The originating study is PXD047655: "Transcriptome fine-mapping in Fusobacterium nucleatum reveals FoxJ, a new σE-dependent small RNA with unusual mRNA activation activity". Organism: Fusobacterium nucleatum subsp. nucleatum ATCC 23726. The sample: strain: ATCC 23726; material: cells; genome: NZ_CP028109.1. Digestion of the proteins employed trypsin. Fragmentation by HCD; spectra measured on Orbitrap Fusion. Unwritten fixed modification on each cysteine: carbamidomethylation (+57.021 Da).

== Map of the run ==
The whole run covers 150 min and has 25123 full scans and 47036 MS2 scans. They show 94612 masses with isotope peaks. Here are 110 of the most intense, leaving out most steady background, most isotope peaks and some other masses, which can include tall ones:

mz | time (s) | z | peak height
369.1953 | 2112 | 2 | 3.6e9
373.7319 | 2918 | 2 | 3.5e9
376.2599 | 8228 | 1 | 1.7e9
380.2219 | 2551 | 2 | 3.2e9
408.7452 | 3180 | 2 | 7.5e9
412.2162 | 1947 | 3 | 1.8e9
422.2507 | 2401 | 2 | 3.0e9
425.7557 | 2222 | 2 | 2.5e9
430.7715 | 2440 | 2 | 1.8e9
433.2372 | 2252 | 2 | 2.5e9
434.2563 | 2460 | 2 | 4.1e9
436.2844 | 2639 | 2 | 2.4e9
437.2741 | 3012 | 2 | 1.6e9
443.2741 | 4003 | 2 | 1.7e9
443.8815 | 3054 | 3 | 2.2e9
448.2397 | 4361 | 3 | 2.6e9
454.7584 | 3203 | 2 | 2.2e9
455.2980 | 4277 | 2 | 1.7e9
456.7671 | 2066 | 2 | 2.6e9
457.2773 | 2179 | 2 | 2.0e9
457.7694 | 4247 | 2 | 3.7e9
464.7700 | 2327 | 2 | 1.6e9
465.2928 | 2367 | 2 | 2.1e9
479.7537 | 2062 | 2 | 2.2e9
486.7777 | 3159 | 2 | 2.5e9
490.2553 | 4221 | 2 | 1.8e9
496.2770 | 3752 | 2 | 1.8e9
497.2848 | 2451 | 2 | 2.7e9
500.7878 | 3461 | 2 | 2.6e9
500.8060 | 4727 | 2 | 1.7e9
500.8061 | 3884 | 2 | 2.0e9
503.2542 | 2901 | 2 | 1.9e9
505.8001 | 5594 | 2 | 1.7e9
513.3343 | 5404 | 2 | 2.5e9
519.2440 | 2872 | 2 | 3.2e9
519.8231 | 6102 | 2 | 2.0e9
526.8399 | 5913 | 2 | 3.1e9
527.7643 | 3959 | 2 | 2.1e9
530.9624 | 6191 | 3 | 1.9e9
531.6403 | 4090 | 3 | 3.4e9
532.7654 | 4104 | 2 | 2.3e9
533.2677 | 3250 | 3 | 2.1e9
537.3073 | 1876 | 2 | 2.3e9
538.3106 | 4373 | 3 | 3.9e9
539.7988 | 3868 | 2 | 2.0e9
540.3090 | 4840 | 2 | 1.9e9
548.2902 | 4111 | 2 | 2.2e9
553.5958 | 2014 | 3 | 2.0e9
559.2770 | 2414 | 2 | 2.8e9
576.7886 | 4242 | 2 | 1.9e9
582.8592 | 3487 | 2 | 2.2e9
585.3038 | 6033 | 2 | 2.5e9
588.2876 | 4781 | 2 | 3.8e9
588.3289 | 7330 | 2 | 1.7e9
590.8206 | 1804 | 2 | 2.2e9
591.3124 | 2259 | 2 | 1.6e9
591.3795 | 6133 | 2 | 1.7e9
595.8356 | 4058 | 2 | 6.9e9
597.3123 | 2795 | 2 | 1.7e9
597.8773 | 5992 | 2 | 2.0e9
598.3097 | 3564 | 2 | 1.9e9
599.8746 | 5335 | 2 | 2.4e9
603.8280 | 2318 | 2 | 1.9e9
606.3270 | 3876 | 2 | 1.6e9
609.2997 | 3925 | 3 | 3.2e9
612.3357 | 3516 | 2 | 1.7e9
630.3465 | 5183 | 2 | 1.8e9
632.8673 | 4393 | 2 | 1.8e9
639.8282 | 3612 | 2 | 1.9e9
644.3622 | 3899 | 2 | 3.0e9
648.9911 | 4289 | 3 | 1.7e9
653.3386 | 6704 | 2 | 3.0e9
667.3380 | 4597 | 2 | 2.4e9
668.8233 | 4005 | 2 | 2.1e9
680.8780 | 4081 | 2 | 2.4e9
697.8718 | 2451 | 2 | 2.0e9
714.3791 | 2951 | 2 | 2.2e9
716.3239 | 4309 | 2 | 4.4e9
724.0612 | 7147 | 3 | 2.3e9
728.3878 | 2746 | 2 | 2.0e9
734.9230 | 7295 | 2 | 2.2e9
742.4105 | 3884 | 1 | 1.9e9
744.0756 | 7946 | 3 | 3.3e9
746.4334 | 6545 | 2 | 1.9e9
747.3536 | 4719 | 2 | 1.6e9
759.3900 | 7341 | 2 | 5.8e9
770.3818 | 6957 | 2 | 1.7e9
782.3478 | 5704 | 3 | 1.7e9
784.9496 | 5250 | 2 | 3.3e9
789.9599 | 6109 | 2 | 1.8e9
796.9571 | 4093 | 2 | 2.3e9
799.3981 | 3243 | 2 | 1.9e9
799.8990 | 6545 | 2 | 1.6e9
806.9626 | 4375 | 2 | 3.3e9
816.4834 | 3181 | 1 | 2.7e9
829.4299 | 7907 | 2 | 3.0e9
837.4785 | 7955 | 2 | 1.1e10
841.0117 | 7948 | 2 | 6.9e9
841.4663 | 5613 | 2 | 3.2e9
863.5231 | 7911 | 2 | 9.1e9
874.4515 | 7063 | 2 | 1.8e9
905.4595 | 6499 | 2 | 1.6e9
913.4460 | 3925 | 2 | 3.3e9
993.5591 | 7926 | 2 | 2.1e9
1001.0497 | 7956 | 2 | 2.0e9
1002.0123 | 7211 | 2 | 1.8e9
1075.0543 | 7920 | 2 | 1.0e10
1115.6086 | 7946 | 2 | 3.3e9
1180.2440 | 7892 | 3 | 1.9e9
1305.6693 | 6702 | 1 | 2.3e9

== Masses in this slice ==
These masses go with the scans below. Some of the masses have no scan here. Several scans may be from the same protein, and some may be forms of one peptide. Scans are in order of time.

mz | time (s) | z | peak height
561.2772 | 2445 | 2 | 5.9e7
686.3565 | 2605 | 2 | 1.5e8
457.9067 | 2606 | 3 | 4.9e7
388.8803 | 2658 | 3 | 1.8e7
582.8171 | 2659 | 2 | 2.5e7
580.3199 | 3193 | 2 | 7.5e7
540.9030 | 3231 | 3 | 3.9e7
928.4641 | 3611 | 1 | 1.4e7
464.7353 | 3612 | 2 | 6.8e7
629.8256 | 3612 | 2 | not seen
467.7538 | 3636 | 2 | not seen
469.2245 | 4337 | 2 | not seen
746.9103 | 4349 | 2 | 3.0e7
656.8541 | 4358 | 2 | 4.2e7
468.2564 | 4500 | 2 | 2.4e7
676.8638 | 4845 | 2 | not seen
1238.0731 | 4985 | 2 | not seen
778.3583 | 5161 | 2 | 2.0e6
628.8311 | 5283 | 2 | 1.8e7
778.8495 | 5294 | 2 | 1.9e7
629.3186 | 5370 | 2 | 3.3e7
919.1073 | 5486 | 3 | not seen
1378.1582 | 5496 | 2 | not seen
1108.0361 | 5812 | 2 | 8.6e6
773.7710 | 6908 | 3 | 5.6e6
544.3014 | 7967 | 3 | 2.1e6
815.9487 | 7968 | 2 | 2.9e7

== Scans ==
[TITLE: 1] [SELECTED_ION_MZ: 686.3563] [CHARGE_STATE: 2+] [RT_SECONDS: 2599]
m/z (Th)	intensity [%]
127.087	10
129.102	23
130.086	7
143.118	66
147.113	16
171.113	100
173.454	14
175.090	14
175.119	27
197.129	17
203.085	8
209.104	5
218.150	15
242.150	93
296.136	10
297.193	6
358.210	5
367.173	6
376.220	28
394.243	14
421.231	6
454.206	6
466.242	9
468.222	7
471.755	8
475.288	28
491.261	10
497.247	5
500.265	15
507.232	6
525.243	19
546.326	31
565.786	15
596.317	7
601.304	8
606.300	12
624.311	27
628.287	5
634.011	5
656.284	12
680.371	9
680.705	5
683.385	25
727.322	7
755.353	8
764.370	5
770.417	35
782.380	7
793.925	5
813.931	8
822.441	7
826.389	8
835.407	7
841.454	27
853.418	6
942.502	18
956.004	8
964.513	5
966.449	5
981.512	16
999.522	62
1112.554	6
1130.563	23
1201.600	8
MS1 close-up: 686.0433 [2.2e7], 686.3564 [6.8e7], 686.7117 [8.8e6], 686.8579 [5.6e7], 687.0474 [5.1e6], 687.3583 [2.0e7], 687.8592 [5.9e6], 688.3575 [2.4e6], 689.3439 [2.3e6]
Fragment assignments:
| m/z | ion |
|---|---|
| 147.11 | y1 +K |
| 218.15 | y2 +A |
| 376.22 | y4 +GT |
| 475.29 | y5 +V |
| 546.33 | y6 +A |
| 683.39 | y7 +H |
| 770.42 | y8 +S |
| 841.45 | y9 +A |
| 421.23 | y9++ |
| 942.50 | y10 +T |
| 471.76 | y10++ |
| 999.52 | y11 +G |
| 500.27 | y11++ |
| 1130.56 | y12 +M |
| 565.79 | y12++ |
| 1201.60 | y13 +A |
| 601.30 | y13++ |
| 171.11 | b2 +GL |
| 242.15 | b3 +A |
| 826.39 | b9 |
| 129.10 | y1-H2O |
| 130.09 | y1-NH3 |
| 358.21 | y4-H2O |
| 981.51 | y11-H2O |
| 491.26 | y11-H2O++ |
| 1112.55 | y12-H2O |
| 143.12 | a2 |
| 175.09 | internal AM-CO |
| 203.09 | internal AM |
| 209.10 | internal HA |
| 296.14 | internal ASH |
| 367.17 | internal ASHA |
Sequence: GLAMGTASHAVGTAK, confident
Source protein: LrgB-like protein (lrgB, D5REK9)

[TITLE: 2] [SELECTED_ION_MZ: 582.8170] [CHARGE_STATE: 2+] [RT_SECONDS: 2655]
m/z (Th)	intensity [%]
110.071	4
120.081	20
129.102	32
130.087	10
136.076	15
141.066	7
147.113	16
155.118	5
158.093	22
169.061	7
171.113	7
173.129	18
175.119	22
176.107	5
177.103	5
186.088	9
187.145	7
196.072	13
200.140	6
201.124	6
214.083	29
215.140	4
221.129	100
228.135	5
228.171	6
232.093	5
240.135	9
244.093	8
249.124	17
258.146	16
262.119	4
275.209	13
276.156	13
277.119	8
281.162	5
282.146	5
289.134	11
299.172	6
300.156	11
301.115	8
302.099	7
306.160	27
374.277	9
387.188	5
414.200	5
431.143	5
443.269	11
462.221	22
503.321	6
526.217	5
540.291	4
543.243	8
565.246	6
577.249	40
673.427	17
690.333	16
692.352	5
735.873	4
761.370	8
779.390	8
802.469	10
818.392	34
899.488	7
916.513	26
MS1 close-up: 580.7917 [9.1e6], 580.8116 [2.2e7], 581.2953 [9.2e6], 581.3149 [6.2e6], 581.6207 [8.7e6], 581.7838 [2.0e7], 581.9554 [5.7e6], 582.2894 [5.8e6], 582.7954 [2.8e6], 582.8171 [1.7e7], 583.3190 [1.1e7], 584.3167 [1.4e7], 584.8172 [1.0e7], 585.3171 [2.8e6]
Fragment assignments:
| m/z | ion |
|---|---|
| 147.11 | y1 +K |
| 275.21 | y2 +K |
| 374.28 | y3 +V |
| 503.32 | y4 +E |
| 673.43 | y6 +GL |
| 802.47 | y7 +E |
| 916.51 | y8 +N |
| 249.12 | b2 +TF |
| 129.10 | y1-H2O |
| 130.09 | y1-NH3 |
| 899.49 | y8-NH3 |
| 221.13 | a2 |
| 282.15 | internal EGL-H2O |
| 300.16 | internal EGL |
| 301.12 | internal NEG |
| 414.20 | internal NEGL |
| 120.08 | imm F |
Sequence: TFNEGLEVKK, confident
Source protein: Pyridine nucleotide-disulfide oxidoreductase (ndh, D5RCL2)

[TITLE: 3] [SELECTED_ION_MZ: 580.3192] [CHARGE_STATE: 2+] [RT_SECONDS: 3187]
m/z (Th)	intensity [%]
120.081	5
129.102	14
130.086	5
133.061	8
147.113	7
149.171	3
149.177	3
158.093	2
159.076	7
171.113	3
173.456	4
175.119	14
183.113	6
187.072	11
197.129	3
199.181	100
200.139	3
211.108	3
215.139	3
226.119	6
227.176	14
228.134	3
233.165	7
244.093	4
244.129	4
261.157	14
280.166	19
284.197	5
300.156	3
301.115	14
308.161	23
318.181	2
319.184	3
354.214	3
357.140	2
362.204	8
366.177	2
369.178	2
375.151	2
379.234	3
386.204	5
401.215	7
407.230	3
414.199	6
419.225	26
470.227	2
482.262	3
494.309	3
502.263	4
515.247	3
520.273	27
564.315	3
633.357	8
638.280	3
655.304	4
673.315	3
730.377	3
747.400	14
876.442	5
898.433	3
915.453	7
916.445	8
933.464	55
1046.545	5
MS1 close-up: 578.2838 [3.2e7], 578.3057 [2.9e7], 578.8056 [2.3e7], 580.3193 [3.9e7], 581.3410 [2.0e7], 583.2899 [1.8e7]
Fragment assignments:
| m/z | ion |
|---|---|
| 147.11 | y1 +K |
| 261.16 | y2 +N |
| 362.20 | y3 +T |
| 419.23 | y4 +G |
| 520.27 | y5 +T |
| 633.36 | y6 +L |
| 747.40 | y7 +N |
| 876.44 | y8 +E |
| 933.46 | y9 +G |
| 1046.55 | y10 +I |
| 227.18 | b2 +LI |
| 284.20 | b3 +G |
| 129.10 | y1-H2O |
| 130.09 | y1-NH3 |
| 244.13 | y2-NH3 |
| 401.22 | y4-H2O |
| 502.26 | y5-H2O |
| 730.38 | y7-NH3 |
| 915.45 | y9-H2O |
| 916.45 | y9-NH3 |
| 199.18 | a2 |
| 159.08 | internal TG |
| 171.11 | internal IG |
| 187.07 | internal GE |
| 197.13 | internal LT-H2O |
| 200.14 | internal NL-CO |
| 215.14 | internal LT |
| 228.13 | internal NL |
| 244.09 | internal EN |
| 300.16 | internal IGE |
| 301.12 | internal GEN |
| 386.20 | internal NLTG |
| 414.20 | internal IGEN |
Sequence: LIGENLTGTNK, confident
Source protein: Pyridine nucleotide-disulfide oxidoreductase (ndh, D5RCL2)

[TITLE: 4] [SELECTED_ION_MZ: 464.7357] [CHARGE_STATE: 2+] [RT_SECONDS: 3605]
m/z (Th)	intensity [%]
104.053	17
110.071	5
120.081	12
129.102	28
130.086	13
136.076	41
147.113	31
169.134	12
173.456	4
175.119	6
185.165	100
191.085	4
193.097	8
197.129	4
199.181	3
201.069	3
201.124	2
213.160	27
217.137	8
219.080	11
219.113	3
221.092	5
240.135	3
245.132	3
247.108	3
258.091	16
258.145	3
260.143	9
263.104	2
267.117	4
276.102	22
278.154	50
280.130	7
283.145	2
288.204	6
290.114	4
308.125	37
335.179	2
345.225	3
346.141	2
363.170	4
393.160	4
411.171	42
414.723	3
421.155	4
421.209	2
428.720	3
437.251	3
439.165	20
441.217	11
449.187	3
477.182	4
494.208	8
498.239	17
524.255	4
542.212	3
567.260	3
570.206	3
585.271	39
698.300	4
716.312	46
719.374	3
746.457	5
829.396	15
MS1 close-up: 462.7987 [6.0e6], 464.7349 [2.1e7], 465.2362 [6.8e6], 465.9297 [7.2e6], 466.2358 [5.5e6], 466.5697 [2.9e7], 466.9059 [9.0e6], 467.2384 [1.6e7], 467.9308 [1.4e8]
Fragment assignments:
| m/z | ion |
|---|---|
| 147.11 | y1 +K |
| 278.15 | y2 +M |
| 441.22 | y3 +Y |
| 498.24 | y4 +G |
| 585.27 | y5 +S |
| 716.31 | y6 +M |
| 829.40 | y7 +L |
| 213.16 | b2 +VL |
| 129.10 | y1-H2O |
| 130.09 | y1-NH3 |
| 260.14 | y2-H2O |
| 567.26 | y5-H2O |
| 698.30 | y6-H2O |
| 185.17 | a2 |
| 191.09 | internal MS-CO |
| 193.10 | internal GY-CO |
| 201.07 | internal MS-H2O |
| 217.14 | internal LM-CO |
| 219.08 | internal MS |
| 221.09 | internal GY |
| 245.13 | internal LM |
| 258.09 | internal MSG-H2O |
| 276.10 | internal MSG |
| 290.11 | internal SGY-H2O |
| 308.13 | internal SGY |
| 439.17 | internal MSGY |
| 104.05 | imm M |
| 136.08 | imm Y |
Sequence: VLMSGYMK, confident
Source protein: MORN repeat protein (HMPREF0397_0885, D5RCF0)

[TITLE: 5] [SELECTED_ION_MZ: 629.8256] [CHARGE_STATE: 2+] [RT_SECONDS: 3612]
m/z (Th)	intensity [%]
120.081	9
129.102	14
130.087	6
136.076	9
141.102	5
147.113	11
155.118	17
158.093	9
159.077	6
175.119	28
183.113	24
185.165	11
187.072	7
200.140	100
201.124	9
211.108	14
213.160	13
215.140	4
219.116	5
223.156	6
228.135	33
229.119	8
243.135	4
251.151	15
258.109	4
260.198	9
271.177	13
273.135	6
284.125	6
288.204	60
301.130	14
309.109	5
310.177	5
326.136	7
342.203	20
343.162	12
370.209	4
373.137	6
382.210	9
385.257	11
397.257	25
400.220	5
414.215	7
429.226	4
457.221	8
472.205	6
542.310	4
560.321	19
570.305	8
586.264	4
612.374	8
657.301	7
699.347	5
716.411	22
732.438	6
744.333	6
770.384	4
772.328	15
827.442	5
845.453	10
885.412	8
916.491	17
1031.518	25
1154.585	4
Fragment assignments:
| m/z | ion |
|---|---|
| 147.11 | y1 +K |
| 260.20 | y2 +L |
| 397.26 | y3 +H |
| 560.32 | y4 +Y |
| 716.41 | y6 +GV |
| 845.45 | y7 +E |
| 916.49 | y8 +A |
| 1031.52 | y9 +D |
| 228.14 | b2 +NL |
| 343.16 | b3 +D |
| 129.10 | y1-H2O |
| 130.09 | y1-NH3 |
| 542.31 | y4-H2O |
| 827.44 | y7-H2O |
| 211.11 | b2-NH3 |
| 326.14 | b3-NH3 |
| 200.14 | a2 |
| 159.08 | internal DA-CO |
| 187.07 | internal DA |
| 201.12 | internal LD-CO |
| 223.16 | internal HL-CO |
| 229.12 | internal LD |
| 251.15 | internal HL |
| 258.11 | internal AEG |
| 273.14 | internal YH-CO |
| 301.13 | internal YH |
| 373.14 | internal DAEG |
| 414.22 | internal YHL |
| 457.22 | internal GVYH |
| 136.08 | imm Y |
Sequence: NLDAEGVYHLK, confident
Source protein: Pyridine nucleotide-disulfide oxidoreductase (ndh, D5RCL2)

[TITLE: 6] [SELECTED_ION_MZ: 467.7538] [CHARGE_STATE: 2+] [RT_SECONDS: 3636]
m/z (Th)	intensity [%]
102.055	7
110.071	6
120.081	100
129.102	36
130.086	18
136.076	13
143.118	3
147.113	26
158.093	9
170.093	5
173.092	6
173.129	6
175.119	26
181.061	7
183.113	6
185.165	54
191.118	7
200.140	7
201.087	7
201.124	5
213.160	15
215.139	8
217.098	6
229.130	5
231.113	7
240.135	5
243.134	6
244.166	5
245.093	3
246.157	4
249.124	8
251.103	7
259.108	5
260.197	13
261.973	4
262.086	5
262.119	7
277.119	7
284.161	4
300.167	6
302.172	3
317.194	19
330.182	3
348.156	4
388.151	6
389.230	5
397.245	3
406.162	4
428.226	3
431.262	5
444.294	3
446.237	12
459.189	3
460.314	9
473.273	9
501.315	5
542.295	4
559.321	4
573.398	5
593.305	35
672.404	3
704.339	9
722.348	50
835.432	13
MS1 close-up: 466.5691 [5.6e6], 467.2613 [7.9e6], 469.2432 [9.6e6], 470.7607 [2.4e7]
Fragment assignments:
| m/z | ion |
|---|---|
| 175.12 | y1 +R |
| 246.16 | y2 +A |
| 317.19 | y3 +A |
| 446.24 | y4 +E |
| 593.31 | y5 +F |
| 722.35 | y6 +E |
| 835.43 | y7 +L |
| 213.16 | b2 +VL |
| 158.09 | y1-NH3 |
| 229.13 | y2-NH3 |
| 300.17 | y3-NH3 |
| 428.23 | y4-H2O |
| 704.34 | y6-H2O |
| 185.17 | a2 |
| 173.09 | internal EA-CO |
| 201.09 | internal EA |
| 215.14 | internal LE-CO |
| 243.13 | internal LE |
| 249.12 | internal EF-CO |
| 259.11 | internal EF-H2O |
| 277.12 | internal EF |
| 348.16 | internal FEA |
| 388.15 | internal EFE-H2O |
| 406.16 | internal EFE |
| 102.06 | imm E |
| 120.08 | imm F |
Sequence: VLEFEAAR, confident
Source protein: Pyridine nucleotide-disulfide oxidoreductase (ndh, D5RCL2)

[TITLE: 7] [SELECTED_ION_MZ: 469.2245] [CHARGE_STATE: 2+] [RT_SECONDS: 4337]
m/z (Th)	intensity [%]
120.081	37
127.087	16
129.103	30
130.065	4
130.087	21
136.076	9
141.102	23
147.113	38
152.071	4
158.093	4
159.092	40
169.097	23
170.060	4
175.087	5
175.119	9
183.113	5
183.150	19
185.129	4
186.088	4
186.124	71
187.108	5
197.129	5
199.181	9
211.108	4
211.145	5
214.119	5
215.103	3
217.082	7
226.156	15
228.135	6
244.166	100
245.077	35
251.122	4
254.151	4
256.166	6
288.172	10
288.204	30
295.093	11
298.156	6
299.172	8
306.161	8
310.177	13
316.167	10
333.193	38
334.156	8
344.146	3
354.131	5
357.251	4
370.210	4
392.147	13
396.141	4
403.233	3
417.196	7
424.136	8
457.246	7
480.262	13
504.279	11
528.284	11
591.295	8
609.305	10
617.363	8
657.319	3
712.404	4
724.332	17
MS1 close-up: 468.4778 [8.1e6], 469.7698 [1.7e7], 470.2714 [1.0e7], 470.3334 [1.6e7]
Fragment assignments:
| m/z | ion |
|---|---|
| 147.11 | y1 +K |
| 333.19 | y2 +W |
| 480.26 | y3 +F |
| 609.31 | y4 +E |
| 724.33 | y5 +D |
| 214.12 | b2 +NV |
| 129.10 | y1-H2O |
| 130.09 | y1-NH3 |
| 316.17 | y2-NH3 |
| 591.30 | y4-H2O |
| 186.12 | a2 |
| 344.15 | internal VDE |
| 392.15 | internal DEF |
| 120.08 | imm F |
| 159.09 | imm W |
Sequence: NVDEFWK, confident
Source protein: MORN repeat protein (HMPREF0397_0885, D5RCF0)

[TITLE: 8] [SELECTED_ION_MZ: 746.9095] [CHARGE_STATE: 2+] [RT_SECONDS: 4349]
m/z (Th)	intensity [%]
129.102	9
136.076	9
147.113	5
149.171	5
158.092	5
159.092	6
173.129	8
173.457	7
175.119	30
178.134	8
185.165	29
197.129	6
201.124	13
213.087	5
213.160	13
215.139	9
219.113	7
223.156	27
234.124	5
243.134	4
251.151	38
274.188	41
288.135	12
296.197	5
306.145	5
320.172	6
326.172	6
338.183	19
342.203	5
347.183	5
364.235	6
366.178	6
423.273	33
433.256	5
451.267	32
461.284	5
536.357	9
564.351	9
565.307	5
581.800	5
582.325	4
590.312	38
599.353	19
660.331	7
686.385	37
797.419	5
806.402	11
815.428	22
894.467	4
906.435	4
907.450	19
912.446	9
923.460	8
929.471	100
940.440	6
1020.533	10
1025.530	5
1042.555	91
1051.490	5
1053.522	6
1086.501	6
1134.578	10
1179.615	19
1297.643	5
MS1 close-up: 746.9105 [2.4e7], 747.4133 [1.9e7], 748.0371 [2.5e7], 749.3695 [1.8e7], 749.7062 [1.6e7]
Fragment assignments:
| m/z | ion |
|---|---|
| 175.12 | y1 +R |
| 274.19 | y2 +V |
| 599.35 | y5 +PVE |
| 686.39 | y6 +S |
| 815.43 | y7 +E |
| 929.47 | y8 +N |
| 1042.56 | y9 +L |
| 1179.62 | y10 +H |
| 590.31 | y10++ |
| 201.12 | b2 +IS |
| 451.27 | b4 +LH |
| 564.35 | b5 +L |
| 894.47 | b8 +NES |
| 158.09 | y1-NH3 |
| 582.33 | y5-NH3 |
| 797.42 | y7-H2O |
| 912.45 | y8-NH3 |
| 1025.53 | y9-NH3 |
| 581.80 | y10-NH3++ |
| 296.20 | b3-H2O |
| 433.26 | b4-H2O |
| 173.13 | a2 |
| 423.27 | a4 |
| 536.36 | a5 |
| 197.13 | internal PV |
| 223.16 | internal LH-CO |
| 251.15 | internal LH |
| 320.17 | internal SLH-H2O |
| 326.17 | internal PVE |
| 338.18 | internal SLH |
| 364.24 | internal LHL |
Sequence: ISLHLNESPVEVR, confident
Source protein: Pyridine nucleotide-disulfide oxidoreductase (ndh, D5RCL2)

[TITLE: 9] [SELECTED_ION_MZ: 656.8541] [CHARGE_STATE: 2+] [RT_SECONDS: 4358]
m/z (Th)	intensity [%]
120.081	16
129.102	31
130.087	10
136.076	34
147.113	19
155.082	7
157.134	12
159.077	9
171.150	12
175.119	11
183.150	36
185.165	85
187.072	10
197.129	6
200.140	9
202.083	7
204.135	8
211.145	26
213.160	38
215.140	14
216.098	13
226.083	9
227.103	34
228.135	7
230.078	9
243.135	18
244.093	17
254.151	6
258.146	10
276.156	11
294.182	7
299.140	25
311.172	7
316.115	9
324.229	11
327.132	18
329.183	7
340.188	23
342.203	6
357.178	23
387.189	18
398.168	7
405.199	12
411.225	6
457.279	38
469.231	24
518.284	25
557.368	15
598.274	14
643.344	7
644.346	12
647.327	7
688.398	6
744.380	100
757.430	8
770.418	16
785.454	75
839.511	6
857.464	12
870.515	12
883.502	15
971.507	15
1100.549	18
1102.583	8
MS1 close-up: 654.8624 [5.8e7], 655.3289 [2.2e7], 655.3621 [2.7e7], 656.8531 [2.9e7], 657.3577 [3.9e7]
Fragment assignments:
| m/z | ion |
|---|---|
| 147.11 | y1 +K |
| 276.16 | y2 +E |
| 405.20 | y3 +E |
| 518.28 | y4 +I |
| 647.33 | y5 +E |
| 744.38 | y6 +P |
| 857.46 | y7 +L |
| 971.51 | y8 +N |
| 1100.55 | y9 +E |
| 213.16 | b2 +VL |
| 342.20 | b3 +E |
| 129.10 | y1-H2O |
| 130.09 | y1-NH3 |
| 258.15 | y2-H2O |
| 387.19 | y3-H2O |
| 185.17 | a2 |
| 340.19 | internal LPE |
| 357.18 | internal LEN |
| 469.23 | internal PEIE |
| 598.27 | internal PEIEE |
Sequence: VLENLPEIEEK, confident
Source protein: Lipid-A-disaccharide synthase (lpxB, D5RAK6)

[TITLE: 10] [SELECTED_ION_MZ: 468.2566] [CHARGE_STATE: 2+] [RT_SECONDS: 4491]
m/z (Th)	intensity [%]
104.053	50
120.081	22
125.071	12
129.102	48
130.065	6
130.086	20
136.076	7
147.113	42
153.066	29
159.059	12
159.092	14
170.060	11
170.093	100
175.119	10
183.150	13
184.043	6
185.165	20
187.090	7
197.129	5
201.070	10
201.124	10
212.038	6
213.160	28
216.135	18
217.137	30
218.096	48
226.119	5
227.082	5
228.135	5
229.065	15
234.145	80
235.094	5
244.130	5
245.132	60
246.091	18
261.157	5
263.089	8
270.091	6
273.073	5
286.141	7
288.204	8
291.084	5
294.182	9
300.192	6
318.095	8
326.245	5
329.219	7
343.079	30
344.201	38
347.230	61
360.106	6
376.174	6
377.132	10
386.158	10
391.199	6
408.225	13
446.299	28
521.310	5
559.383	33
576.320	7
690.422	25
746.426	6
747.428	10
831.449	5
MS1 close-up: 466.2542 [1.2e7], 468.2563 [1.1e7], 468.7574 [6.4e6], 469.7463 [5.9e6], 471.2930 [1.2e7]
Fragment assignments:
| m/z | ion |
|---|---|
| 147.11 | y1 +K |
| 234.15 | y2 +S |
| 347.23 | y3 +L |
| 446.30 | y4 +V |
| 559.38 | y5 +L |
| 690.42 | y6 +M |
| 246.09 | b2 +NM |
| 377.13 | b3 +M |
| 129.10 | y1-H2O |
| 130.09 | y1-NH3 |
| 216.14 | y2-H2O |
| 329.22 | y3-H2O |
| 229.07 | b2-NH3 |
| 360.11 | b3-NH3 |
| 218.10 | a2 |
| 300.19 | internal VLS |
| 326.25 | internal LVL |
| 344.20 | internal MLV |
| 376.17 | internal MML |
| 104.05 | imm M |
Sequence: NMMLVLSK, confident
Source protein: MORN repeat protein (HMPREF0397_0885, D5RCF0)

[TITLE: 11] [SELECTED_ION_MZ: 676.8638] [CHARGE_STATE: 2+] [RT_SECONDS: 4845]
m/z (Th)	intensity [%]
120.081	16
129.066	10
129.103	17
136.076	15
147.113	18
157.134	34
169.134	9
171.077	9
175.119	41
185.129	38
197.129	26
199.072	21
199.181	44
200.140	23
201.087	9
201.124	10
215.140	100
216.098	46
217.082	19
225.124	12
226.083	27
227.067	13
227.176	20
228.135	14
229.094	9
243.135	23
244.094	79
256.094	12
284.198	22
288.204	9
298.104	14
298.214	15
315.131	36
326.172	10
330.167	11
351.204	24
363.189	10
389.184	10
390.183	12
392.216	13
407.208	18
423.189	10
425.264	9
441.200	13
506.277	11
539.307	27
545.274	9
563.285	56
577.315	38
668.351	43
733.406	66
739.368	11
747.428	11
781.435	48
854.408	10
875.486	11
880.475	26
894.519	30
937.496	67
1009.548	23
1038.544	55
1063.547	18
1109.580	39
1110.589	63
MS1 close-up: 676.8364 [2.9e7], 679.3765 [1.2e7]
Fragment assignments:
| m/z | ion |
|---|---|
| 175.12 | y1 +R |
| 288.20 | y2 +I |
| 425.26 | y3 +H |
| 539.31 | y4 +N |
| 668.35 | y5 +E |
| 781.44 | y6 +L |
| 894.52 | y7 +L |
| 1009.55 | y8 +D |
| 1110.59 | y9 +T |
| 243.14 | b2 +EI |
| 225.12 | b2-H2O |
| 326.17 | b3-H2O |
| 441.20 | b4-H2O |
| 215.14 | a2 |
| 330.17 | internal ITD |
Sequence: EITDLLENHIR, confident
Source protein: Pyridine nucleotide-disulfide oxidoreductase (ndh, D5RCL2)

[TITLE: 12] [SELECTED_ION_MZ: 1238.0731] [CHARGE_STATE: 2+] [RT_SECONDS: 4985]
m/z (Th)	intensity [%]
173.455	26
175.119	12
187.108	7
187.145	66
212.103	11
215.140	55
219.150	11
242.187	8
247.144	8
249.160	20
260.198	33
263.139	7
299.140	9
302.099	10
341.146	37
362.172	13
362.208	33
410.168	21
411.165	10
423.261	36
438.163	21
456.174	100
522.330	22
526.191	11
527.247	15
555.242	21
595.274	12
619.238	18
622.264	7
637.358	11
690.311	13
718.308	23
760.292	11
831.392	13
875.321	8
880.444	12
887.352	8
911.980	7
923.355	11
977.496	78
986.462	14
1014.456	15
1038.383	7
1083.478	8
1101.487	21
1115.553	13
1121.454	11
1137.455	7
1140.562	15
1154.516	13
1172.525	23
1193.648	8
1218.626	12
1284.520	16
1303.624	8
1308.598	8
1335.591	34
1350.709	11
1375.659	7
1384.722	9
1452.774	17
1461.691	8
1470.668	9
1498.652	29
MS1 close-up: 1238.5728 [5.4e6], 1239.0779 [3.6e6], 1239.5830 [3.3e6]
Fragment assignments:
| m/z | ion |
|---|---|
| 260.20 | y2 +IK |
| 423.26 | y3 +Y |
| 522.33 | y4 +V |
| 637.36 | y5 +D |
| 880.44 | y8 +GGE |
| 977.50 | y9 +P |
| 1140.56 | y10 +Y |
| 1303.62 | y11 +Y |
| 1461.69 | y13 +SA |
| 215.14 | b2 +TI |
| 362.21 | b3 +F |
| 1014.46 | b9 |
| 1101.49 | b10 +S |
| 1172.53 | b11 +A |
| 1335.59 | b12 +Y |
| 1498.65 | b13 +Y |
| 242.19 | y2-H2O |
| 1083.48 | b10-H2O |
| 1154.52 | b11-H2O |
| 187.15 | a2 |
| 986.46 | a9 |
| 1470.67 | a13 |
| 212.10 | internal PGG |
| 219.15 | internal FV-CO |
| 247.14 | internal FV |
| 263.14 | internal VY |
| 302.10 | internal DGE |
| 341.15 | internal PGGE |
| 362.17 | internal FVD |
| 411.17 | internal DHSA |
| 456.17 | internal PGGED |
| 555.24 | internal PGGEDV |
Sequence: TIFVDGEDHSAYYPGGEDVYIK, confident
Source protein: Pyridine nucleotide-disulfide oxidoreductase (ndh, D5RCL2)

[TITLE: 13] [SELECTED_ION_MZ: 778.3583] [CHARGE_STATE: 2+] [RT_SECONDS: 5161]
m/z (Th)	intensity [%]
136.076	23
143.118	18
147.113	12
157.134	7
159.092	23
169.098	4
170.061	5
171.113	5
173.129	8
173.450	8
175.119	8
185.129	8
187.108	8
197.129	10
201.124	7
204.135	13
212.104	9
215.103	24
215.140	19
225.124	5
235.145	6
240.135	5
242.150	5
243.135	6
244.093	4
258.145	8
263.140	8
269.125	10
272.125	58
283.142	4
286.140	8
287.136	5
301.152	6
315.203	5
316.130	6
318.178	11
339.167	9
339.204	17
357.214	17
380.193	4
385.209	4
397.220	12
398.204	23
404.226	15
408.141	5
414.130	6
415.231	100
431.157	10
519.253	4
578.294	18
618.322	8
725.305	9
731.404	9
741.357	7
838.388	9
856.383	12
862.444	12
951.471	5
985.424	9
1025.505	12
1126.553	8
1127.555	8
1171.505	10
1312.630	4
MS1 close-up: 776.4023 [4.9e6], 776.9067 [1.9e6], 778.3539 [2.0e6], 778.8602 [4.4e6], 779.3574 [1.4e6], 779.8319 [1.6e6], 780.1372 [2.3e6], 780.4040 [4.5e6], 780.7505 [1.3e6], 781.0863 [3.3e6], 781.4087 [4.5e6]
Fragment assignments:
| m/z | ion |
|---|---|
| 147.11 | y1 +K |
| 204.14 | y2 +G |
| 318.18 | y3 +N |
| 415.23 | y4 +P |
| 578.29 | y5 +Y |
| 741.36 | y6 +Y |
| 856.38 | y7 +D |
| 985.42 | y8 +E |
| 1171.51 | y9 +W |
| 215.10 | b2 +VD |
| 272.13 | b3 +G |
| 385.21 | b4 +I |
| 301.15 | y3-NH3 |
| 397.22 | y4-H2O |
| 398.20 | y4-NH3 |
| 187.11 | a2 |
| 357.21 | a4 |
| 143.12 | internal GI-CO |
| 171.11 | internal GI |
| 212.10 | internal PN |
| 269.13 | internal PNG |
| 286.14 | internal DGI |
| 316.13 | internal WE |
| 408.14 | internal EDY |
| 431.16 | internal WED |
| 136.08 | imm Y |
| 159.09 | imm W |
Sequence: VDGIWEDYYPNGK, confident
Source protein: MORN repeat protein (HMPREF0397_0885, D5RCF0)

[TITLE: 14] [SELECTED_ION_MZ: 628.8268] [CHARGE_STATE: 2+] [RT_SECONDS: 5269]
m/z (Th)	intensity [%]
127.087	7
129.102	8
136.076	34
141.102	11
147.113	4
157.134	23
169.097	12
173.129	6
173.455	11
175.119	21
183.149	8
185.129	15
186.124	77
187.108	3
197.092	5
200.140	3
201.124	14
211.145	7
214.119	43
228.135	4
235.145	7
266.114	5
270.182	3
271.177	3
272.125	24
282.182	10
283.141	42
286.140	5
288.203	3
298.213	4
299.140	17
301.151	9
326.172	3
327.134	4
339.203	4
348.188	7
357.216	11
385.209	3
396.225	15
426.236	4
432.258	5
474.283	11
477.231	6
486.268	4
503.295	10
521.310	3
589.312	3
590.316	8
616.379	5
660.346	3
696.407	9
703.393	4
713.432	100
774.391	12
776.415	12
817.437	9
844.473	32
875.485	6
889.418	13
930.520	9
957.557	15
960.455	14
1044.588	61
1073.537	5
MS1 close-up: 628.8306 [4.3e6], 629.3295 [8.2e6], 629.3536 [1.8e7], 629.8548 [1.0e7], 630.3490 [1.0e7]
Fragment assignments:
| m/z | ion |
|---|---|
| 175.12 | y1 +R |
| 703.39 | y6 |
| 817.44 | y7 +N |
| 930.52 | y8 +L |
| 327.13 | b2 +YY |
| 299.14 | a2 |
| 136.08 | imm Y |
Sequence: YYLNGNLLMR, probable
Source protein: MORN repeat protein (HMPREF0397_0885, D5RCF0)
Probable co-eluting peptide: NVSLMPIAGSIR (2+, m/z 629.35): b2 214.12, y2 288.20, b3 301.15, y4 432.26, y5 503.30, y6 616.38, y7 713.43, y8 844.47, y9 957.56, y10 1044.59

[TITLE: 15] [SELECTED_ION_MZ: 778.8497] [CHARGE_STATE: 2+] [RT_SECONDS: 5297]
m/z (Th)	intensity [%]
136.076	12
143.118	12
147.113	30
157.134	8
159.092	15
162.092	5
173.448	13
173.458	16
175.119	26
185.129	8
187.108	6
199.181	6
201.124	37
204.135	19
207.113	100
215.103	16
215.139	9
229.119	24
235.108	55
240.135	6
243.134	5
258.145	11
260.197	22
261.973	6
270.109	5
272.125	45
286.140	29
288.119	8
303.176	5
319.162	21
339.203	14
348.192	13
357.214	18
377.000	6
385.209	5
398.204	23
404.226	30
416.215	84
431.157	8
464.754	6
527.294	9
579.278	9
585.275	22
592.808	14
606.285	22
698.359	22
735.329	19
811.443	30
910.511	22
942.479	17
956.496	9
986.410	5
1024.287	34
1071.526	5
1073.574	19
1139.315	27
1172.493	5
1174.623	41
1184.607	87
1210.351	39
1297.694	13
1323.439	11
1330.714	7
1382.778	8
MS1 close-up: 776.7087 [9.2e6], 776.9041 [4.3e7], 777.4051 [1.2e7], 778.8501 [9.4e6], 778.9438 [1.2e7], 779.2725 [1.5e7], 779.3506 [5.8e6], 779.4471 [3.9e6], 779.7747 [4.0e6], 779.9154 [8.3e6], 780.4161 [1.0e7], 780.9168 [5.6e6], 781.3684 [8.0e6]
Against scan 13, the neutral mass is about 0.98 Da heavier. Shared peaks include scan 13's b2, b3, b4, y1 and y2. Shifted by that mass: that scan's y3 to 319.16, y4 to 416.22, y5 to 579.28, y8 to 986.41, y9 to 1172.49.
Fragment assignments:
| m/z | ion |
|---|---|
| 147.11 | y1 +K |
| 204.14 | y2 +G |
| 319.16 | y3 +N(+0.98) |
| 416.22 | y4 +P |
| 579.28 | y5 +Y |
| 986.41 | y8 +EDY |
| 1172.49 | y9 +W |
| 215.10 | b2 +VD |
| 272.13 | b3 +G |
| 385.21 | b4 +I |
| 398.20 | y4-H2O |
| 187.11 | a2 |
| 357.21 | a4 |
| 270.11 | internal PN(+0.98)G |
| 286.14 | internal DGI |
| 431.16 | internal WED |
| 136.08 | imm Y |
| 159.09 | imm W |
Sequence: VDGIWEDYYPN(+0.98)GK, confident
Source protein: MORN repeat protein (HMPREF0397_0885, D5RCF0)

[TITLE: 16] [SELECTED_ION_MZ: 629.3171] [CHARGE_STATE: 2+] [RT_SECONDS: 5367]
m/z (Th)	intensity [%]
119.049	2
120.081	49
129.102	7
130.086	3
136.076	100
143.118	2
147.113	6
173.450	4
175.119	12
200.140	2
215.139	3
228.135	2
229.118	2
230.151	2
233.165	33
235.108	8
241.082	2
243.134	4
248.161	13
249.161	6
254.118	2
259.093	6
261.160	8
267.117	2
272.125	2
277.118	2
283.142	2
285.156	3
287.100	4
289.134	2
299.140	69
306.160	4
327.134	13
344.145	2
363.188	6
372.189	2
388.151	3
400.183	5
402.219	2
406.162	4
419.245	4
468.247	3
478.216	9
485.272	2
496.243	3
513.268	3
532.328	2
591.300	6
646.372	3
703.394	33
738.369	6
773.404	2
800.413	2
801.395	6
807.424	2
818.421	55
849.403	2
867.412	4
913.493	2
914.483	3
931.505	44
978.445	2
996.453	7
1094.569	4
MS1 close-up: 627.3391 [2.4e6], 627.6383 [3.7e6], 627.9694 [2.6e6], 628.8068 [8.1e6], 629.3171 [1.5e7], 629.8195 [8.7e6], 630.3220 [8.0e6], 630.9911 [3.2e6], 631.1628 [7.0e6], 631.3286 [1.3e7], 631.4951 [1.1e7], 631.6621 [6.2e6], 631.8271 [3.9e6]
Against scan 14, the neutral mass is about 0.98 Da heavier. Shared peaks include that scan's b2, y1 and y6. Shifted by that mass: scan 14's y7 to 818.42, y8 to 931.51.
Fragment assignments:
| m/z | ion |
|---|---|
| 175.12 | y1 +R |
| 306.16 | y2 +M |
| 419.25 | y3 +L |
| 532.33 | y4 +L |
| 646.37 | y5 +N |
| 703.39 | y6 +G |
| 818.42 | y7 +N(+0.98) |
| 931.51 | y8 +L |
| 1094.57 | y9 +Y |
| 327.13 | b2 +YY |
| 289.13 | y2-NH3 |
| 402.22 | y3-NH3 |
| 801.40 | y7-NH3 |
| 914.48 | y8-NH3 |
| 299.14 | a2 |
| 200.14 | internal NL-CO |
| 228.14 | internal NL |
| 229.12 | internal LN(+0.98) |
| 285.16 | internal GNL |
| 287.10 | internal N(+0.98)GN |
| 400.18 | internal LN(+0.98)GN |
| 136.08 | imm Y |
Sequence: YYLN(+0.98)GNLLMR, confident
Source protein: MORN repeat protein (HMPREF0397_0885, D5RCF0)

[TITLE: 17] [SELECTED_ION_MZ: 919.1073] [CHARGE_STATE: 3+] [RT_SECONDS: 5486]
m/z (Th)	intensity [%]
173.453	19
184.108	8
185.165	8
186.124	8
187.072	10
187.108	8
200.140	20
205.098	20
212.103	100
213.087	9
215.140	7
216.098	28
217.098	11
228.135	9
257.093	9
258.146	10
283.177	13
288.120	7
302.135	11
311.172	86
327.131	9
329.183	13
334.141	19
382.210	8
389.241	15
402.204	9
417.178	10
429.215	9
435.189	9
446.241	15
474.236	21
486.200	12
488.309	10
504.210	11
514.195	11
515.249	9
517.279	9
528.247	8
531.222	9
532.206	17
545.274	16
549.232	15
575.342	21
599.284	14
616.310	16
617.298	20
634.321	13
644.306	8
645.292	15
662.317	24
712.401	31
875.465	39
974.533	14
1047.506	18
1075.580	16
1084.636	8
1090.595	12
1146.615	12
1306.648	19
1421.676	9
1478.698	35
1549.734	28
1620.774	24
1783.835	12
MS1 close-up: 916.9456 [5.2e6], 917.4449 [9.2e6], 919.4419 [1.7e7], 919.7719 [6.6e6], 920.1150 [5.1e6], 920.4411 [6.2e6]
Fragment assignments:
| m/z | ion |
|---|---|
| 389.24 | y3 +LEK |
| 488.31 | y4 +V |
| 575.34 | y5 +S |
| 712.40 | y6 +H |
| 875.47 | y7 +Y |
| 974.53 | y8 +V |
| 1075.58 | y9 +T |
| 1146.62 | y10 +A |
| 1306.65 | y11 +C |
| 1421.68 | y12 +D |
| 1478.70 | y13 +G |
| 1549.73 | y14 +A |
| 1620.77 | y15 +A |
| 1783.84 | y16 +Y |
| 1047.51 | y19++ +PNV |
| 205.10 | b2 +FG |
| 334.14 | b3 +E |
| 435.19 | b4 +T |
| 549.23 | b5 +N |
| 662.32 | b6 +I |
| 258.15 | y2-H2O |
| 417.18 | b4-H2O |
| 531.22 | b5-H2O |
| 532.21 | b5-NH3 |
| 644.31 | b6-H2O |
| 645.29 | b6-NH3 |
| 634.32 | a6 |
| 184.11 | internal PN-CO |
| 187.07 | internal GE |
| 187.11 | internal SV |
| 200.14 | internal NI-CO |
| 212.10 | internal PN |
| 216.10 | internal TN |
| 228.14 | internal NI |
| 288.12 | internal GET |
| 311.17 | internal PNV |
| 329.18 | internal TNI |
| 474.24 | internal PNVY |
| 545.27 | internal PNVYA |
| 616.31 | internal PNVYAA |
Sequence: FGETNIPNVYAAGDCATVYHSVLEK, confident
Source protein: Pyridine nucleotide-disulfide oxidoreductase (ndh, D5RCL2)

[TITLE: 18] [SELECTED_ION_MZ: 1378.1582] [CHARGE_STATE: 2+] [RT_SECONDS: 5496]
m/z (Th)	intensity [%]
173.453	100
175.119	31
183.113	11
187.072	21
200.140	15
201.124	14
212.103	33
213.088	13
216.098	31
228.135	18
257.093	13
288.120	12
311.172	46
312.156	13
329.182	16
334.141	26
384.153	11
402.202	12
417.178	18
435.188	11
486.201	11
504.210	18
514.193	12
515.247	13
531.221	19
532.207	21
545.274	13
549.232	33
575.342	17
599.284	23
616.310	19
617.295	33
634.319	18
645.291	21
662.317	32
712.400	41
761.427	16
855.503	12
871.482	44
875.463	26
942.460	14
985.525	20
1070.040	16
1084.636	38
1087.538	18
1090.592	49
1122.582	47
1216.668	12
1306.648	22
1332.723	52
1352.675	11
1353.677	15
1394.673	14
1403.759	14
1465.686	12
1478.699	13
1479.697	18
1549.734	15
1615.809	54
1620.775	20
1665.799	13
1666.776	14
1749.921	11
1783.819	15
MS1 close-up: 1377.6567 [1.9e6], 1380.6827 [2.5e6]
Same neutral mass as scan 17, at another charge and at about the same time. Recurring here: that scan's b6, y5, y6, y7, y11, y13, y14 and y15.
Fragment assignments:
| m/z | ion |
|---|---|
| 575.34 | y5 |
| 712.40 | y6 +H |
| 875.46 | y7 +Y |
| 1306.65 | y11 |
| 1478.70 | y13 +GD |
| 1549.73 | y14 +A |
| 1620.78 | y15 +A |
| 334.14 | b3 +FGE |
| 435.19 | b4 +T |
| 549.23 | b5 +N |
| 662.32 | b6 +I |
| 417.18 | b4-H2O |
| 531.22 | b5-H2O |
| 532.21 | b5-NH3 |
| 645.29 | b6-NH3 |
| 634.32 | a6 |
| 288.12 | internal GET |
| 311.17 | internal PNV |
| 329.18 | internal TNI |
| 545.27 | internal PNVYA |
| 616.31 | internal PNVYAA |
| 1479.70 | y13 isotope |
Sequence: FGETNIPNVYAAGDCATVYHSVLEK, confident
Source protein: Pyridine nucleotide-disulfide oxidoreductase (ndh, D5RCL2)

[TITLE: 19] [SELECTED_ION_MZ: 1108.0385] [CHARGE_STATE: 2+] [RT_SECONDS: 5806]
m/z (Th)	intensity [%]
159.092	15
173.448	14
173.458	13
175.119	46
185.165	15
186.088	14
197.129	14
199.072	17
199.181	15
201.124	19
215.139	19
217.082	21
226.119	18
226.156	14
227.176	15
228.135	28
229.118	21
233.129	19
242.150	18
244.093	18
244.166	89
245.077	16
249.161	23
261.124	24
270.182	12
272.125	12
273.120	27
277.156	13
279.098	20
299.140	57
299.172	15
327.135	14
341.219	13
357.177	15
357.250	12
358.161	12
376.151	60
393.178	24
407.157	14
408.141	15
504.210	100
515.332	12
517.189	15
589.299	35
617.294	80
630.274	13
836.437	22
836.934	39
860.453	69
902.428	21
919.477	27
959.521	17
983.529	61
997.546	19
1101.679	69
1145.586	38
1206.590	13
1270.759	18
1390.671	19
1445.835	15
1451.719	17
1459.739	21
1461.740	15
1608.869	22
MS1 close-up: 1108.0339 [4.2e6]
Fragment assignments:
| m/z | ion |
|---|---|
| 244.17 | y2 +PK |
| 357.25 | y3 +I |
| 860.45 | y7 |
| 959.52 | y8 +V |
| 1145.59 | y10 +GE |
| 327.14 | b2 +YY |
| 226.16 | y2-H2O |
| 299.14 | a2 |
Sequence: YYN(+0.98)ESGQLLGEVPYDQIPK picked at isotope +1, possible; or YYNESGQ(+0.98)LLGEVPYDQIPK picked at isotope +1, unlikely; or YYNESGQLLGEVPYDQIPK picked at isotope +2, unlikely
A deamidated peptide is hard to tell from a heavier isotope of the unmodified one.
Source protein: MORN repeat protein (HMPREF0397_0885, D5RCF0)

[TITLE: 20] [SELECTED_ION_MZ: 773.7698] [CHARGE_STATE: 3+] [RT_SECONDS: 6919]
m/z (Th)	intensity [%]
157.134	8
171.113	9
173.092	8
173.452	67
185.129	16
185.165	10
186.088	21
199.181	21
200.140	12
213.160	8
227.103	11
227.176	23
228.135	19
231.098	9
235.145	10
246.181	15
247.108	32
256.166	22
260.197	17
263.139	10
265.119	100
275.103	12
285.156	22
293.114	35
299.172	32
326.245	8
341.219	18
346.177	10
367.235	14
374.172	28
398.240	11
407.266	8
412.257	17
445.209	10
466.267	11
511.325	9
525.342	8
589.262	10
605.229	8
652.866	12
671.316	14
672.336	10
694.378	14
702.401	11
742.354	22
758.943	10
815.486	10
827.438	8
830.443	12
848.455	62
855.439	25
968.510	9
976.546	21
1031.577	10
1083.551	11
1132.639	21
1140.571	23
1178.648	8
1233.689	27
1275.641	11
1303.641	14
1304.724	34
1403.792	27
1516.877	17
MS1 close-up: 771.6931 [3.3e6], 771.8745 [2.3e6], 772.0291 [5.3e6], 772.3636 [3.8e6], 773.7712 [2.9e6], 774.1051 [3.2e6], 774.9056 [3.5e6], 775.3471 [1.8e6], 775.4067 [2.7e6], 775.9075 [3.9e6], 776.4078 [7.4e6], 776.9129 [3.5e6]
Fragment assignments:
| m/z | ion |
|---|---|
| 260.20 | y2 +LK |
| 407.27 | y3 +F |
| 848.46 | y7 |
| 976.55 | y8 +K |
| 1132.64 | y10 +GV |
| 1233.69 | y11 +T |
| 1304.72 | y12 +A |
| 652.87 | y12++ |
| 1403.79 | y13 +V |
| 702.40 | y13++ |
| 1516.88 | y14 +I |
| 758.94 | y14++ |
| 815.49 | y15++ +I |
| 293.11 | b2 +EY |
| 830.44 | y7-H2O |
| 275.10 | b2-H2O |
| 374.17 | b3-H2O |
| 445.21 | b4-H2O |
| 672.34 | b6-H2O |
| 265.12 | a2 |
| 171.11 | internal VA |
| 173.09 | internal AT |
| 185.17 | internal IV-CO |
| 186.09 | internal AN |
| 199.18 | internal LI-CO |
| 200.14 | internal NL-CO |
| 213.16 | internal IV |
| 227.18 | internal LI |
| 228.14 | internal NL |
| 231.10 | internal TE |
| 235.15 | internal YV-CO |
| 263.14 | internal YV |
| 285.16 | internal VAN |
| 299.17 | internal ANL |
| 326.25 | internal IIV |
| 341.22 | internal NLI |
| 398.24 | internal VANL |
| 412.26 | internal ANLI |
| 589.26 | internal PNTEF |
Sequence: EYVANLIIVATGVKPNTEFLK, confident
Source protein: Pyridine nucleotide-disulfide oxidoreductase (ndh, D5RCL2)

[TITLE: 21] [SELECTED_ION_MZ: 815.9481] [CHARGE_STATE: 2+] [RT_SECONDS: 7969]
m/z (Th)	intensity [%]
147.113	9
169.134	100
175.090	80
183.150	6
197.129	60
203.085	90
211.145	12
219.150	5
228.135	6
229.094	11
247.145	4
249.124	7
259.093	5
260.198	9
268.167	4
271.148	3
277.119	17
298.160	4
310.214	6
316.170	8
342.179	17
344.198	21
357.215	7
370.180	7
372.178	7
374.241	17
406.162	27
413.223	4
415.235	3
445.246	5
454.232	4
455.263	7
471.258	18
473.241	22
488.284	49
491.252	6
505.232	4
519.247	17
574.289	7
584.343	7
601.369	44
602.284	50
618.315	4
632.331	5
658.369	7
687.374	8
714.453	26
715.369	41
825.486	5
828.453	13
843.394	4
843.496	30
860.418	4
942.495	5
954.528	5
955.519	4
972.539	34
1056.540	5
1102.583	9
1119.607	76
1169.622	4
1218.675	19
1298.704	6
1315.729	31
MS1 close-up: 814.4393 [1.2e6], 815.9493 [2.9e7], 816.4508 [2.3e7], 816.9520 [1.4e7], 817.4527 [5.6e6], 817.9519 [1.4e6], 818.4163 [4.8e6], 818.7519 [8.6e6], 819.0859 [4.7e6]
Fragment assignments:
| m/z | ion |
|---|---|
| 147.11 | y1 +K |
| 260.20 | y2 +L |
| 374.24 | y3 +N |
| 488.28 | y4 +N |
| 601.37 | y5 +I |
| 714.45 | y6 +I |
| 843.50 | y7 +E |
| 972.54 | y8 +E |
| 1119.61 | y9 +F |
| 1218.68 | y10 +V |
| 1315.73 | y11 +P |
| 658.37 | y11++ |
| 203.09 | b2 +AM |
| 316.17 | b3 +L |
| 413.22 | b4 +P |
| 357.22 | y3-NH3 |
| 471.26 | y4-NH3 |
| 584.34 | y5-NH3 |
| 825.49 | y7-H2O |
| 954.53 | y8-H2O |
| 955.52 | y8-NH3 |
| 1102.58 | y9-NH3 |
| 1298.70 | y11-NH3 |
| 298.16 | b3-H2O |
| 175.09 | a2 |
| 169.13 | internal PV-CO |
| 183.15 | internal LP-CO |
| 197.13 | internal PV |
| 211.15 | internal LP |
| 219.15 | internal VF-CO |
| 228.14 | internal IN |
| 229.09 | internal NN |
| 247.15 | internal VF |
| 249.12 | internal FE-CO |
| 259.09 | internal EE |
| 277.12 | internal FE |
| 310.21 | internal LPV |
| 342.18 | internal INN |
| 344.20 | internal PVF |
| 372.18 | internal EEI |
| 406.16 | internal FEE |
| 455.26 | internal IINN |
| 473.24 | internal PVFE |
| 505.23 | internal VFEE |
| 519.25 | internal FEEI |
| 602.28 | internal PVFEE |
| 715.37 | internal PVFEEI |
Sequence: AMLPVFEEIINNLK, confident
Source protein: Lipid-A-disaccharide synthase (lpxB, D5RAK6)

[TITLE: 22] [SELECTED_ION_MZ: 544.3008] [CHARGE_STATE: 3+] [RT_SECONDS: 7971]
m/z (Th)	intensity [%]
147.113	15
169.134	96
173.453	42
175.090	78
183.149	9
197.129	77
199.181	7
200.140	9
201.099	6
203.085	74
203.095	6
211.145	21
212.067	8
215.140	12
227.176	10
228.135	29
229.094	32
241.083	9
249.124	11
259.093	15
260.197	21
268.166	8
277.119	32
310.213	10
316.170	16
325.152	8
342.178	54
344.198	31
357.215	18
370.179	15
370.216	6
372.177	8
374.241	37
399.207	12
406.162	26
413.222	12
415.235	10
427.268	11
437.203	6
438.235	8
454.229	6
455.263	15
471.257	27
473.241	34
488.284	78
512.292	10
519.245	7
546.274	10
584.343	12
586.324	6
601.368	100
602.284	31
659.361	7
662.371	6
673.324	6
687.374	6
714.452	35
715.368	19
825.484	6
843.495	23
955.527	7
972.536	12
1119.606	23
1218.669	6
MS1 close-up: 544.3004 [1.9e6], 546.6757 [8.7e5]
The same neutral mass as scan 21, at another charge and at about the same time. Shared peaks include scan 21's y3, y4, y5, y6, y7, y8, y9 and y10.
Fragment assignments:
| m/z | ion |
|---|---|
| 147.11 | y1 +K |
| 260.20 | y2 +L |
| 374.24 | y3 +N |
| 488.28 | y4 +N |
| 601.37 | y5 +I |
| 714.45 | y6 +I |
| 843.50 | y7 +E |
| 972.54 | y8 +E |
| 1119.61 | y9 +F |
| 1218.67 | y10 +V |
| 203.09 | b2 +AM |
| 316.17 | b3 +L |
| 413.22 | b4 +P |
| 512.29 | b5 +V |
| 659.36 | b6 +F |
| 357.22 | y3-NH3 |
| 471.26 | y4-NH3 |
| 584.34 | y5-NH3 |
| 825.48 | y7-H2O |
| 175.09 | a2 |
| 169.13 | internal PV-CO |
| 183.15 | internal LP-CO |
| 197.13 | internal PV |
| 199.18 | internal II-CO |
| 200.14 | internal IN-CO |
| 201.10 | internal NN-CO |
| 211.15 | internal LP |
| 227.18 | internal II |
| 228.14 | internal IN |
| 229.09 | internal NN |
| 241.08 | internal EE-H2O |
| 249.12 | internal FE-CO |
| 259.09 | internal EE |
| 277.12 | internal FE |
| 310.21 | internal LPV |
| 342.18 | internal INN |
| 344.20 | internal PVF |
| 372.18 | internal EEI |
| 406.16 | internal FEE |
| 455.26 | internal IINN |
| 473.24 | internal PVFE |
| 519.25 | internal FEEI |
| 602.28 | internal PVFEE |
| 715.37 | internal PVFEEI |
Sequence: AMLPVFEEIINNLK, confident
Source protein: Lipid-A-disaccharide synthase (lpxB, D5RAK6)

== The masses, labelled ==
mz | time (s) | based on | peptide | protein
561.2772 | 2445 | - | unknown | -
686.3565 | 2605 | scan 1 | GLAMGTASHAVGTAK | lrgB
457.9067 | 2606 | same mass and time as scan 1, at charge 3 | GLAMGTASHAVGTAK | lrgB
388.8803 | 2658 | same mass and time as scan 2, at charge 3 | TFNEGLEVKK | ndh
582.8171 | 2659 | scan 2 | TFNEGLEVKK | ndh
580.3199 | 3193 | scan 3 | LIGENLTGTNK | ndh
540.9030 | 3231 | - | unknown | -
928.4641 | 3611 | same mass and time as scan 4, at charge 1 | VLMSGYMK | MORN repeat protein (D5RCF0)
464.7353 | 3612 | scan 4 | VLMSGYMK | MORN repeat protein (D5RCF0)
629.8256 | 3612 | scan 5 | NLDAEGVYHLK | ndh
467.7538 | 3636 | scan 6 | VLEFEAAR | ndh
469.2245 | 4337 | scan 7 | NVDEFWK | MORN repeat protein (D5RCF0)
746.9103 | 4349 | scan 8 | ISLHLNESPVEVR | ndh
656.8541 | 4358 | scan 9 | VLENLPEIEEK | lpxB
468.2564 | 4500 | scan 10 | NMMLVLSK | MORN repeat protein (D5RCF0)
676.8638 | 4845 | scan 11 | EITDLLENHIR | ndh
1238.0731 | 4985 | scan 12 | TIFVDGEDHSAYYPGGEDVYIK | ndh
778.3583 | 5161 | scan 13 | VDGIWEDYYPNGK | MORN repeat protein (D5RCF0)
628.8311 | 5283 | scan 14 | YYLNGNLLMR | MORN repeat protein (D5RCF0)
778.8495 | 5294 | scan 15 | VDGIWEDYYPN(+0.98)GK | MORN repeat protein (D5RCF0)
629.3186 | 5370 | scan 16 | YYLN(+0.98)GNLLMR | MORN repeat protein (D5RCF0)
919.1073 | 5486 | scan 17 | FGETNIPNVYAAGDCATVYHSVLEK | ndh
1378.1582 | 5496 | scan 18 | FGETNIPNVYAAGDCATVYHSVLEK | ndh
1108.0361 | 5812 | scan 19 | YYN(+0.98)ESGQLLGEVPYDQIPK picked at isotope +1 (uncertain) | MORN repeat protein (D5RCF0)
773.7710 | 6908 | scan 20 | EYVANLIIVATGVKPNTEFLK | ndh
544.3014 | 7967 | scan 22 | AMLPVFEEIINNLK | lpxB
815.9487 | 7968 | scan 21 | AMLPVFEEIINNLK | lpxB

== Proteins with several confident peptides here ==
- Scans 2, 3, 5, 6, 8, 11, 12, 17, 18 and 20: 9 peptides of Pyridine nucleotide-disulfide oxidoreductase (ndh, D5RCL2). These scans cover residues 125-145, 195-205, 210-222, 237-257, 274-298, 314-324, 337-344 and 361-382 of its 449 residues.
- Scans 4, 7, 10, 13, 14, 15, 16 and 19: 6 peptides of MORN repeat protein (HMPREF0397_0885, D5RCF0). These scans cover residues 39-46, 82-91, 99-119, 129-147 and 156-162 of its 168 residues.
- Scans 9, 21 and 22: 2 peptides of Lipid-A-disaccharide synthase (lpxB, D5RAK6). These scans cover residues 190-203 and 320-330 of its 356 residues.